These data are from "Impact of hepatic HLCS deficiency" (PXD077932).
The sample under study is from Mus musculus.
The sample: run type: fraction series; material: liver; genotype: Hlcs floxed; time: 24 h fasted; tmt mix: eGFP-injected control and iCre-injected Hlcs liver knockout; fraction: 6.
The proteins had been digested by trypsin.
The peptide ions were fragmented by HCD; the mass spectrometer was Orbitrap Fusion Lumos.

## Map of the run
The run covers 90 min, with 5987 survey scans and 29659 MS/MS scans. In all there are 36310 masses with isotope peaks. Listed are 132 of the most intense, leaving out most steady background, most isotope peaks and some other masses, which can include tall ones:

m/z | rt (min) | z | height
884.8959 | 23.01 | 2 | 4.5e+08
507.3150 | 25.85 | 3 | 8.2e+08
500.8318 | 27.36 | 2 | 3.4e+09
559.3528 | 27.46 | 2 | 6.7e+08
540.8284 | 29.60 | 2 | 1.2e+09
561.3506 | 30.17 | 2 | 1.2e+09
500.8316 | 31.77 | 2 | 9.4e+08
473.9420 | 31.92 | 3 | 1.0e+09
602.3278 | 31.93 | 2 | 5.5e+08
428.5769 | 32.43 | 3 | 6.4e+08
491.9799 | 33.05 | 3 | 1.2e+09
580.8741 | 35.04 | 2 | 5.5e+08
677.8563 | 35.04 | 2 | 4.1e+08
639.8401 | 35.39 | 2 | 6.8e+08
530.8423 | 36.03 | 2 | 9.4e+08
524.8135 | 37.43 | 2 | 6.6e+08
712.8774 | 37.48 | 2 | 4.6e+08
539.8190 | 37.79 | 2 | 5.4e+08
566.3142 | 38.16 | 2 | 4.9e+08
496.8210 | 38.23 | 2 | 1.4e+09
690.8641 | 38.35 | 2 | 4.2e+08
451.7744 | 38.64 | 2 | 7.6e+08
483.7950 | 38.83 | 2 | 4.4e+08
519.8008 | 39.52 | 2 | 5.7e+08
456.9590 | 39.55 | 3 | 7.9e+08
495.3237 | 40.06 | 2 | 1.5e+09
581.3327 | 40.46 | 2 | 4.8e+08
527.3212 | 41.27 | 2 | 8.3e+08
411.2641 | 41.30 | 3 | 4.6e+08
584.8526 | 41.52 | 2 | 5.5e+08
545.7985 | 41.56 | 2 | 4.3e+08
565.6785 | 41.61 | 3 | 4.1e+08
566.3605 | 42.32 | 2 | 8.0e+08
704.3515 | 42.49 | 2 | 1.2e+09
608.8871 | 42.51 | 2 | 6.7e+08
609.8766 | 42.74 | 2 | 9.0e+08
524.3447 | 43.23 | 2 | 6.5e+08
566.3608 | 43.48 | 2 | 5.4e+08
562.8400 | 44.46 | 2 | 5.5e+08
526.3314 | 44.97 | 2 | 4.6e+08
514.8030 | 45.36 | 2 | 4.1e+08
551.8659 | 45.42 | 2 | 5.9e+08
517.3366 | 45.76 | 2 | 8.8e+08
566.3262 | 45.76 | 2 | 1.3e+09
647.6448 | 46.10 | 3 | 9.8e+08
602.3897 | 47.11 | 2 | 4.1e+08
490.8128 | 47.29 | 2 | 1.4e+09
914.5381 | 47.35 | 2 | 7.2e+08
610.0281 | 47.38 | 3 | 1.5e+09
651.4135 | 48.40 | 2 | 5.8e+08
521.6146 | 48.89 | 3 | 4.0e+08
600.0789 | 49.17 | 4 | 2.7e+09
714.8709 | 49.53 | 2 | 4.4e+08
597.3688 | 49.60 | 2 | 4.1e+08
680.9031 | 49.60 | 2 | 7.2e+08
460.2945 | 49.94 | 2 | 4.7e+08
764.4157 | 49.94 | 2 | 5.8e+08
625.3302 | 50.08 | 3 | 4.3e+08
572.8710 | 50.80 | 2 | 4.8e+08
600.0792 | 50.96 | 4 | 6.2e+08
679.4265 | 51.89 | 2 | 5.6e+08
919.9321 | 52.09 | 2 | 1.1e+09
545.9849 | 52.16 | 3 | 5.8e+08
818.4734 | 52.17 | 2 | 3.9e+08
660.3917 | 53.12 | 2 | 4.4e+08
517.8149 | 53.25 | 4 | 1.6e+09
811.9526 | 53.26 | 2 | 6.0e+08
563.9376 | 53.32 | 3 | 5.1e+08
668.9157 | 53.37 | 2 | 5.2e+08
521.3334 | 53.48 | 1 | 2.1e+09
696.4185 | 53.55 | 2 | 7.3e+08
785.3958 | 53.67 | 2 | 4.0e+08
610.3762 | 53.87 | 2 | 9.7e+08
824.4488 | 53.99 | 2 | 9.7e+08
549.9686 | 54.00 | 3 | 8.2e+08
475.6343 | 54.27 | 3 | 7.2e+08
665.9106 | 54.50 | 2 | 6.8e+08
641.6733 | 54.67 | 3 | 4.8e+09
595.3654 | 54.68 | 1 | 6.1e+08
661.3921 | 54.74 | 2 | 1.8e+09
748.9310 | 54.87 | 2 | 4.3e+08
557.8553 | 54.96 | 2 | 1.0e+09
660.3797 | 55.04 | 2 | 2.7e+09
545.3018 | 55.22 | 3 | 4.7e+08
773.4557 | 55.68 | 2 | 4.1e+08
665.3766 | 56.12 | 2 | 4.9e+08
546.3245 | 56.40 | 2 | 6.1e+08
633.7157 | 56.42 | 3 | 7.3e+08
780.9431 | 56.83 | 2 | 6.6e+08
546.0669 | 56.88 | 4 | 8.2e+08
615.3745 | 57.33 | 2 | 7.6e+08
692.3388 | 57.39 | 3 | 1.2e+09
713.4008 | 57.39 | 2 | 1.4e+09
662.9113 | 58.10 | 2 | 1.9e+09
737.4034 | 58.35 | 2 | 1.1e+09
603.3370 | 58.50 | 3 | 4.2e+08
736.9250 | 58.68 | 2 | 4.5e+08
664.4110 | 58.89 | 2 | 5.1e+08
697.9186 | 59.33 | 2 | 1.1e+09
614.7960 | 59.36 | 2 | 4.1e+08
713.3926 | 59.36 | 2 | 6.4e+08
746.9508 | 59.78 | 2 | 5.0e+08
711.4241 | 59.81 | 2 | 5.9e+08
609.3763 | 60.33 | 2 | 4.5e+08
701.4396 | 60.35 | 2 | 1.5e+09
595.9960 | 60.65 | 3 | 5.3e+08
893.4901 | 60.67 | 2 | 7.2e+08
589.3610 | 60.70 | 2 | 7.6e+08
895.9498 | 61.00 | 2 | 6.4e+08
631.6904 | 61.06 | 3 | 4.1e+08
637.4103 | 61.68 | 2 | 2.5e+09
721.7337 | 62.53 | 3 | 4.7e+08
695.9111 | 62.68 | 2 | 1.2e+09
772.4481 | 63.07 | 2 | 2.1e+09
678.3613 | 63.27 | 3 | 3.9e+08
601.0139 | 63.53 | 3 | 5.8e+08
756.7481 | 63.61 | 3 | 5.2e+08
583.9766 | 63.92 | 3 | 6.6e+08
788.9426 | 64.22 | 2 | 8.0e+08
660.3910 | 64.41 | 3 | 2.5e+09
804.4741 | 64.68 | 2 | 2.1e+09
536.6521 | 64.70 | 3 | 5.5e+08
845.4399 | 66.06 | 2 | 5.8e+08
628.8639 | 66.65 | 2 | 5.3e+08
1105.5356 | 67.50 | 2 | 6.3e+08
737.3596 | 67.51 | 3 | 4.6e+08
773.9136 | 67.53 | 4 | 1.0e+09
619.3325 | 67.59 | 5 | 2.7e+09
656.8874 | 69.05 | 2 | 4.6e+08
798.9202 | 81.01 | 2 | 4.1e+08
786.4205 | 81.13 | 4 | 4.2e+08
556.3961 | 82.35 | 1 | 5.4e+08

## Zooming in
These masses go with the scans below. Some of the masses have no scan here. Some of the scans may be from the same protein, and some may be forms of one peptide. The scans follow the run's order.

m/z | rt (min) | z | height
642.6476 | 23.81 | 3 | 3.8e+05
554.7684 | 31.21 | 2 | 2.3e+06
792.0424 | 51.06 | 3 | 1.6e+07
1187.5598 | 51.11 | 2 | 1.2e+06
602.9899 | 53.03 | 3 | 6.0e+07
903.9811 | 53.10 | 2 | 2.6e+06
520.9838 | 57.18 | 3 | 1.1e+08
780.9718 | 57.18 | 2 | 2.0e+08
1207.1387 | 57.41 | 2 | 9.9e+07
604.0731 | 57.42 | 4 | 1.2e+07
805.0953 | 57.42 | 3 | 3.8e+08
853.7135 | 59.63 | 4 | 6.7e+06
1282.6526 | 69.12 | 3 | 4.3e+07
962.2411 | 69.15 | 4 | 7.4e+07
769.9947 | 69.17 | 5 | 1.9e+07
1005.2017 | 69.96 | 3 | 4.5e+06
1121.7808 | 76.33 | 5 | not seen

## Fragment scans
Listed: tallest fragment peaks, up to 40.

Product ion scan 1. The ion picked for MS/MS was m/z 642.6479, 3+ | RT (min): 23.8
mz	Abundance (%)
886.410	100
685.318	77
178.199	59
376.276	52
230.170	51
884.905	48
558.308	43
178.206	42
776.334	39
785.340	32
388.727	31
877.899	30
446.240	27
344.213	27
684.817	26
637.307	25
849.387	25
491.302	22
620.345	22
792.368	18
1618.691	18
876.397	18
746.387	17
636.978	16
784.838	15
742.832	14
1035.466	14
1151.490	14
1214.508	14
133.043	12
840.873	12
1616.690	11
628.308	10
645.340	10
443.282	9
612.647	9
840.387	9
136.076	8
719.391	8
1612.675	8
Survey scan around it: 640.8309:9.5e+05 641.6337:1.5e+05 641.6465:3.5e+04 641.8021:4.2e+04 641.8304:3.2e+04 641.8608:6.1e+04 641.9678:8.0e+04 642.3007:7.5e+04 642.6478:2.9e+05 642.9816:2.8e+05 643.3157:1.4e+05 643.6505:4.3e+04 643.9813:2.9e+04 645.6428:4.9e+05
Proposed sequence: [+229.1629]-NVDSTC[+57.0215]EDREDK[+229.1629]
Probability: 0.99
Protein: Protein angel homolog 2 (Angel2, Q8K1C0)
Peak annotations: 133.043 imm C(cam), 230.170 whole tag, 344.213 b1, 376.276 y1, 388.727 y4^2, 443.282 b2, 446.240 y5^2, 491.302 y2, 558.308 b3, 620.345 y3, 628.308 b4-17, 645.340 b4, 684.817 y9^2, 746.387 b5, 1035.466 b7

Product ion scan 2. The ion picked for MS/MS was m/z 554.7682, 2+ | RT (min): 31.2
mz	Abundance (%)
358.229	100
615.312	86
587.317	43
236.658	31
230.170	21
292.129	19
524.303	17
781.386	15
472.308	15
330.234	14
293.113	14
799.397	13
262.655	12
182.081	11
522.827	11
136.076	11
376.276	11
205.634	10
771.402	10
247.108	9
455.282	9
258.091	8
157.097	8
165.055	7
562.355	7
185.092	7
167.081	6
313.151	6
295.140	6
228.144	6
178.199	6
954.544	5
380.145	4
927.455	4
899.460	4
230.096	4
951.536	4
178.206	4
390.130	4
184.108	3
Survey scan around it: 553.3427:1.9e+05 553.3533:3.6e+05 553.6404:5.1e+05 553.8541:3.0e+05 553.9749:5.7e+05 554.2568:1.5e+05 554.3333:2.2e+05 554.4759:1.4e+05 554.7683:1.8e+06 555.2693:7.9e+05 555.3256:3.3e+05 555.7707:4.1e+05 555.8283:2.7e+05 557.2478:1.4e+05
Proposed sequence: [+229.1629]-QPC[+57.0215]PSQY
Probability: 0.95
Protein: 3'(2'),5'-bisphosphate nucleotidase 1 (Bpnt1, Q9Z0S1)
Peak annotations: 136.076 imm Y, 157.097 int PS-28, 167.081 int PS-18, 182.081 y1, 185.092 int PS, 230.096 int PC[+57.0215]-28, 230.170 whole tag, 258.091 int PC[+57.0215], 292.129 y2-18, 293.113 y2-17, 295.140 int PSQ-18, 313.151 int PSQ, 330.234 a1, 358.229 b1, 380.145 y3-17, 455.282 b2, 587.317 a3, 615.312 b3, 771.402 a5, 781.386 b5-18, 799.397 b5, 899.460 a6, 927.455 b6

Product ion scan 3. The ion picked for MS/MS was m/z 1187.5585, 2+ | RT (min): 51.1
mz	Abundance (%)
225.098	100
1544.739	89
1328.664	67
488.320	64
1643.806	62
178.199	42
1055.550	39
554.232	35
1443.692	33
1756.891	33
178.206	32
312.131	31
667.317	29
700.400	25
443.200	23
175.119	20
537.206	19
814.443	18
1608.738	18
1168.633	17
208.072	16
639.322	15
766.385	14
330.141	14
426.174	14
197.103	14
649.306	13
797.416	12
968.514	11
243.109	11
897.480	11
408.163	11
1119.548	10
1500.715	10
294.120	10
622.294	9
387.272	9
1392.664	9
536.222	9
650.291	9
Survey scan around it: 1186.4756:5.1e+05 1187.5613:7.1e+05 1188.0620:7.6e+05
Proposed sequence: SHSNQLVTDC[+57.0215]ISAM[+15.9949]NPDTVLR
Probability: 0.99
Protein: 3'(2'),5'-bisphosphate nucleotidase 1 (Bpnt1, Q9Z0S1)
Peak annotations: 175.119 y1, 197.103 a2, 225.098 b2, 243.109 int NQ, 294.120 b3-18, 312.131 b3, 330.141 int SNQ, 387.272 y3, 408.163 b4-18, 426.174 b4, 488.320 y4, 536.222 b5-18, 537.206 b5-17, 554.232 b5, 639.322 a6, 649.306 b6-18, 650.291 b6-17, 667.317 b6, 700.400 y6, 766.385 b7, 797.416 y7-17, 814.443 y7, 897.480 y8-64, 968.514 y9-64, 1055.550 y10-64, 1119.548 y10, 1168.633 y11-64, 1328.664 y12-64, 1392.664 y12, 1443.692 y13-64, 1544.739 y14-64, 1608.738 y14, 1643.806 y15-64, 1756.891 y16-64

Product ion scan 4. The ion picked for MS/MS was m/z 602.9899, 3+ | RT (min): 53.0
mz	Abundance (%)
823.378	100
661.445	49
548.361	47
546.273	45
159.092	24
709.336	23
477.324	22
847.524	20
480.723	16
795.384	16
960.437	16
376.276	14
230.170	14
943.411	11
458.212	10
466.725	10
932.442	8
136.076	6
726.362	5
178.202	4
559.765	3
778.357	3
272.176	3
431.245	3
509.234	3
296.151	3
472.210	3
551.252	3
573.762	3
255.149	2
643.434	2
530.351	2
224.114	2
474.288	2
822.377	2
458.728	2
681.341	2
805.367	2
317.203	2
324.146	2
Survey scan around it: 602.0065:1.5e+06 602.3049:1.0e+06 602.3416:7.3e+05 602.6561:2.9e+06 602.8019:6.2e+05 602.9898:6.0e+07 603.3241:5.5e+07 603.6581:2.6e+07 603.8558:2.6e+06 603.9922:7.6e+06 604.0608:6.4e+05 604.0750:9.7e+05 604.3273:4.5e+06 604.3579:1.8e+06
Proposed sequence: [+229.1629]-SNDYNHWLATK[+229.1629]
Probability: 0.99
Protein: Carbamoyl-phosphate synthase [ammonia], mitochondrial (Cps1, Q8C196)
Peak annotations: 136.076 imm Y, 159.092 imm W, 230.170 whole tag, 296.151 int HW-28, 317.203 b1, 324.146 int HW, 376.276 y1, 431.245 b2, 472.210 b6-17^2, 477.324 y2, 480.723 b6^2, 530.351 y3-18, 546.273 b3, 548.361 y3, 573.762 b7^2, 643.434 y4-18, 661.445 y4, 681.341 a4, 709.336 b4, 795.384 a5, 805.367 b5-18, 823.378 b5, 847.524 y5, 932.442 a6, 943.411 b6-17, 960.437 b6

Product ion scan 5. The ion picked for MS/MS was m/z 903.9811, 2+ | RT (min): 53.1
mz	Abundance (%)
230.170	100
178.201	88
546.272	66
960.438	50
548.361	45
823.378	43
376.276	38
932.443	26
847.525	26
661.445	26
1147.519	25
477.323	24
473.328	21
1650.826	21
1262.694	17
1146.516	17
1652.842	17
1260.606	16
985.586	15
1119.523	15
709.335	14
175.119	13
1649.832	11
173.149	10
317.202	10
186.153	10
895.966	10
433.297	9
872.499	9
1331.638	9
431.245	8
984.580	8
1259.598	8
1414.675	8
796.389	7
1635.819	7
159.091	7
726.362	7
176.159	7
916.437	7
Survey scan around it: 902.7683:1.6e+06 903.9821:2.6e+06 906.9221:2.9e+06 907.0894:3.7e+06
Same neutral mass as scan 4, at another charge and at about the same time. The peaks in common include scan 4's b4, b5, b6, y1, y2, y3, y4 and y5.
Proposed sequence: [+229.1629]-SNDYNHWLATK[+229.1629]
Probability: 0.99
Protein: Carbamoyl-phosphate synthase [ammonia], mitochondrial (Cps1, Q8C196)
Peak annotations: 159.091 imm W, 230.170 whole tag, 317.202 b1, 376.276 y1, 431.245 b2, 477.323 y2, 546.272 b3, 548.361 y3, 661.445 y4, 709.335 b4, 823.378 b5, 847.525 y5, 932.443 a6, 960.438 b6, 984.580 y6, 1146.516 b7, 1259.598 b8

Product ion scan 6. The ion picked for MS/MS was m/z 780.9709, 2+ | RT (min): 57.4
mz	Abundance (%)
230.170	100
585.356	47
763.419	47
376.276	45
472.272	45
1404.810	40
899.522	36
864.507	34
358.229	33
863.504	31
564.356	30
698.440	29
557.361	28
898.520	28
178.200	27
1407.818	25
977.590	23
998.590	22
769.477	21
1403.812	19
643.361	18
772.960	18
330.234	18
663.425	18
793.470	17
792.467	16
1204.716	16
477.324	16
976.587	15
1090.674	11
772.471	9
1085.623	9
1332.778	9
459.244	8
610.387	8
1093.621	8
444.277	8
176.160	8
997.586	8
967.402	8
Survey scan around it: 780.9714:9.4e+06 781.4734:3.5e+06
Proposed sequence: [+229.1629]-QNLIAEVSTK[+229.1629]
Probability: 0.99
Protein: Carbamoyl-phosphate synthase [ammonia], mitochondrial (Cps1, Q8C196)
Peak annotations: 230.170 whole tag, 330.234 a1, 358.229 b1, 376.276 y1, 444.277 a2, 472.272 b2, 477.324 y2, 557.361 a3, 564.356 y3, 585.356 b3, 663.425 y4, 698.440 b4, 769.477 b5, 792.467 y5, 863.504 y6, 864.507 y6 isotope, 898.520 b6, 976.587 y7, 997.586 b7

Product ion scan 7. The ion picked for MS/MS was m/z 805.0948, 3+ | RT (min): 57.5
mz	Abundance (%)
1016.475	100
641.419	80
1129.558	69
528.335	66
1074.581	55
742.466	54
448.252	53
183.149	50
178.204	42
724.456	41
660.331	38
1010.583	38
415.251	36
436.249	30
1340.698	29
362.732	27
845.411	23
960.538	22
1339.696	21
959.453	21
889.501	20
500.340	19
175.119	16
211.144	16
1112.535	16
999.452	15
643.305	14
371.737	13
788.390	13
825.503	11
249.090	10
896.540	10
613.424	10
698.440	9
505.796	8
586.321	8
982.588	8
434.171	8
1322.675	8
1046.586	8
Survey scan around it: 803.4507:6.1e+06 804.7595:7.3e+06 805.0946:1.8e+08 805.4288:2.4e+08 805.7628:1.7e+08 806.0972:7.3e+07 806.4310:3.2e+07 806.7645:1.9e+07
Proposed sequence: [+229.1629]-GQILTM[+15.9949]ANPIIGNGGAPDTTAR
Probability: 0.99
Protein: Carbamoyl-phosphate synthase [ammonia], mitochondrial (Cps1, Q8C196)
Peak annotations: 175.119 y1, 183.149 int PI-28, 211.144 int PI, 249.090 int TM[+15.9949], 415.251 b2, 434.171 int TM[+15.9949]AN, 448.252 y4, 500.340 a3, 528.335 b3, 613.424 a4, 641.419 b4, 643.305 y6-17, 660.331 y6, 724.456 b5-18, 742.466 b5, 788.390 y8, 825.503 b6-64, 845.411 y9, 889.501 b6, 896.540 b7-64, 959.453 y10, 960.538 b7, 999.452 y11-17, 1010.583 b8-64, 1016.475 y11, 1046.586 a8, 1074.581 b8, 1112.535 y12-17, 1129.558 y12, 1322.675 y14-17, 1339.696 y14, 1340.698 y14 isotope

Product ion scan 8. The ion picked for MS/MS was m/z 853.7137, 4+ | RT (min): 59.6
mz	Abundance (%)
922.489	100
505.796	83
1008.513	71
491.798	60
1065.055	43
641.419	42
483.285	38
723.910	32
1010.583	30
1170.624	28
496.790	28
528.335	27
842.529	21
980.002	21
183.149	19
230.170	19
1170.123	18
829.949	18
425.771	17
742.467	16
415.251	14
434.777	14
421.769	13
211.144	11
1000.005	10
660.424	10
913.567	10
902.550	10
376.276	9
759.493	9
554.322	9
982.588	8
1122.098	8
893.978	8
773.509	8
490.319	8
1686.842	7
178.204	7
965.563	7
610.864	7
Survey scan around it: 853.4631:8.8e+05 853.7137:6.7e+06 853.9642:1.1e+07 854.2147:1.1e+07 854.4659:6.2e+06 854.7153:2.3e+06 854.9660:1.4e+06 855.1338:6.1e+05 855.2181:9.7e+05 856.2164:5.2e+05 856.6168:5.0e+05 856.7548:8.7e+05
Against scan 7, the neutral mass is about 998.56 Da heavier. Recurring here: scan 7's b2, b3, b4 and b5.
Proposed sequence: [+229.1629]-GQILTM[+15.9949]ANPIIGNGGAPDTTARDELGLNK[+229.1629]
Probability: 0.90
Protein: Carbamoyl-phosphate synthase [ammonia], mitochondrial (Cps1, Q8C196)
Peak annotations: 230.170 whole tag, 376.276 y1, 415.251 b2, 490.319 y2, 528.335 b3, 641.419 b4, 660.424 y4, 723.910 y11^2, 742.467 b5, 773.509 y5, 829.949 y13^2, 893.978 y15^2, 902.550 y6, 922.489 y16^2, 1010.583 b8-64

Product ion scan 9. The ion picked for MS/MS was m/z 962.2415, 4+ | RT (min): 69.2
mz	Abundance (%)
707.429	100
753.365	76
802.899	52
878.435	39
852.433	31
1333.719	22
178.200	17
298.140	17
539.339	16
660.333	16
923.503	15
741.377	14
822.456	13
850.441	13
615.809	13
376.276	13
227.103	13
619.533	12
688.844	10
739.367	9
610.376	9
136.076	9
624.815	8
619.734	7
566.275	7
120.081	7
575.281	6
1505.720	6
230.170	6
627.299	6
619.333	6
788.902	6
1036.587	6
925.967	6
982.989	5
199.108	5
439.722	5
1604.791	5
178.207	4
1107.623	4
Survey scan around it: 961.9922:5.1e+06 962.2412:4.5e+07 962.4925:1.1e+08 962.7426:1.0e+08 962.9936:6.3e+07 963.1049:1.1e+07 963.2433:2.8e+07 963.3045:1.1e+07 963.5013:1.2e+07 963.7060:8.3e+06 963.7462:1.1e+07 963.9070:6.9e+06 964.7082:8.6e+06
Proposed sequence: [+229.1629]-GYSFGHPSSVAGEVVFNTGLGGYPEALTDPAYK[+229.1629]
Probability: 0.99
Protein: Carbamoyl-phosphate synthase [ammonia], mitochondrial (Cps1, Q8C196)
Peak annotations: 120.081 imm F, 136.076 imm Y, 199.108 int PE-28, 227.103 int PE, 230.170 whole tag, 298.140 int PEA, 376.276 y1, 439.722 b6^2, 539.339 y2, 566.275 b9-18^2, 575.281 b9^2, 610.376 y3, 615.809 b10-18^2, 624.815 b10^2, 627.299 int PEALTD, 660.333 b11^2, 688.844 b12^2, 707.429 y4, 741.377 b5, 753.365 b13^2, 802.899 b14^2, 822.456 y5, 850.441 a6, 852.433 b15^2, 878.435 b6, 923.503 y6, 925.967 b16^2, 982.989 b17^2, 1036.587 y7, 1107.623 y8, 1333.719 y10, 1505.720 b13, 1604.791 b14

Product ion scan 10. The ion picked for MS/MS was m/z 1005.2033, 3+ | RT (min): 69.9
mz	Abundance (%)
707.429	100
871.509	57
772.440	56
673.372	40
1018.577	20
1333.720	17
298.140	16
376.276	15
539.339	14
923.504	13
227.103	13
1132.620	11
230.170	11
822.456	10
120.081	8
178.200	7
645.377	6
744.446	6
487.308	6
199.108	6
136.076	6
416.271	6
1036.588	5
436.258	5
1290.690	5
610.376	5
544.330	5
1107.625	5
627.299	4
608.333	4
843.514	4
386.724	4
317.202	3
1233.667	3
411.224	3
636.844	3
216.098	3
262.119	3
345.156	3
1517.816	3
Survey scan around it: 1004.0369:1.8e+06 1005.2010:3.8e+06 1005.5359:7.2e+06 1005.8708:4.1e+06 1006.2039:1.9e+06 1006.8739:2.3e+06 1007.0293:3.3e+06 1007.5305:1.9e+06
Against scan 9, the neutral mass is about 832.35 Da lighter. Shared peaks include scan 9's y2, y3, y4, y5, y6, y7, y8 and y10. Shifted by that mass: scan 9's b13 to 673.372 (b5 here), b14 to 772.440 (b6 here).
Proposed sequence: [+229.1629]-SVAGEVVFNTGLGGYPEALTDPAYK[+229.1629]
Probability: 0.99
Protein: Carbamoyl-phosphate synthase [ammonia], mitochondrial (Cps1, Q8C196)
Peak annotations: 120.081 imm F, 136.076 imm Y, 199.108 int PE-28, 216.098 int NT, 227.103 int PE, 230.170 whole tag, 262.119 int FN, 298.140 int PEA, 317.202 b1, 376.276 y1, 411.224 int PEAL, 416.271 b2, 487.308 b3, 539.339 y2, 544.330 b4, 610.376 y3, 627.299 int PEALTD, 645.377 a5, 673.372 b5, 707.429 y4, 744.446 a6, 772.440 b6, 822.456 y5, 843.514 a7, 871.509 b7, 923.504 y6, 1018.577 b8, 1036.588 y7, 1107.625 y8, 1132.620 b9, 1233.667 b10, 1290.690 b11, 1333.720 y10, 1517.816 b14

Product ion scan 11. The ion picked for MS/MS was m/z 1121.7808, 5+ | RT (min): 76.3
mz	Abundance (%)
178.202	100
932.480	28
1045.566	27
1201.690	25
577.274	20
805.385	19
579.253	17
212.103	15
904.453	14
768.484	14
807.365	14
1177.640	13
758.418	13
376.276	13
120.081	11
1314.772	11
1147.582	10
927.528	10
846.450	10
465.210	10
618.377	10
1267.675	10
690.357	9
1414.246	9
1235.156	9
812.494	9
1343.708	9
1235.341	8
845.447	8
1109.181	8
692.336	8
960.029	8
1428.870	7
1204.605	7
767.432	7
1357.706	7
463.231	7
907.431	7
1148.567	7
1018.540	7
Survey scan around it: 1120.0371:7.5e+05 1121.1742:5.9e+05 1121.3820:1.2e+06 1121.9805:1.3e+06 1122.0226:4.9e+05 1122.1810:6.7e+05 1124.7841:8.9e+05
Proposed sequence: none found

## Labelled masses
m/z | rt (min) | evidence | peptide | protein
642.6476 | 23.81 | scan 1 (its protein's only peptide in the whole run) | [+229.1629]-NVDSTC[+57.0215]EDREDK[+229.1629] | Angel2 (rests on one peptide)
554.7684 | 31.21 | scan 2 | [+229.1629]-QPC[+57.0215]PSQY | Bpnt1
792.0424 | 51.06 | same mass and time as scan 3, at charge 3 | SHSNQLVTDC[+57.0215]ISAM[+15.9949]NPDTVLR | Bpnt1
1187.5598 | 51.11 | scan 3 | SHSNQLVTDC[+57.0215]ISAM[+15.9949]NPDTVLR | Bpnt1
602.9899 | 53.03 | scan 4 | [+229.1629]-SNDYNHWLATK[+229.1629] | Cps1
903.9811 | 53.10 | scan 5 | [+229.1629]-SNDYNHWLATK[+229.1629] | Cps1
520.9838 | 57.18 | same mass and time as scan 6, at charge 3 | [+229.1629]-QNLIAEVSTK[+229.1629] | Cps1
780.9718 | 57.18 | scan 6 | [+229.1629]-QNLIAEVSTK[+229.1629] | Cps1
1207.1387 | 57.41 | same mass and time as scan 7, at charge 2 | [+229.1629]-GQILTM[+15.9949]ANPIIGNGGAPDTTAR | Cps1
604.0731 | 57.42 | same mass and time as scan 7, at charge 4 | [+229.1629]-GQILTM[+15.9949]ANPIIGNGGAPDTTAR | Cps1
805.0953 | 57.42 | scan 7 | [+229.1629]-GQILTM[+15.9949]ANPIIGNGGAPDTTAR | Cps1
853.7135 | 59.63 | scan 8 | [+229.1629]-GQILTM[+15.9949]ANPIIGNGGAPDTTARDELGLNK[+229.1629] | Cps1
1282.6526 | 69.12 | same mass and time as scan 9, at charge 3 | [+229.1629]-GYSFGHPSSVAGEVVFNTGLGGYPEALTDPAYK[+229.1629] | Cps1
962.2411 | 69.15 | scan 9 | [+229.1629]-GYSFGHPSSVAGEVVFNTGLGGYPEALTDPAYK[+229.1629] | Cps1
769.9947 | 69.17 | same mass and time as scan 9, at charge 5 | [+229.1629]-GYSFGHPSSVAGEVVFNTGLGGYPEALTDPAYK[+229.1629] | Cps1
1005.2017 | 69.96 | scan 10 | [+229.1629]-SVAGEVVFNTGLGGYPEALTDPAYK[+229.1629] | Cps1
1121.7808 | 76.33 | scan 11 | unknown | -

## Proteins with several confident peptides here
- Scans 2 and 3: 2 peptides of 3'(2'),5'-bisphosphate nucleotidase 1 (Bpnt1, Q9Z0S1). These scans cover residues 98-104 and 197-217 of its 308 residues.
- Scans 4, 5, 6, 7, 8, 9 and 10: 6 peptides of Carbamoyl-phosphate synthase [ammonia], mitochondrial (Cps1, Q8C196). These scans cover residues 58-119, 137-147 and 198-207 of its 1500 residues.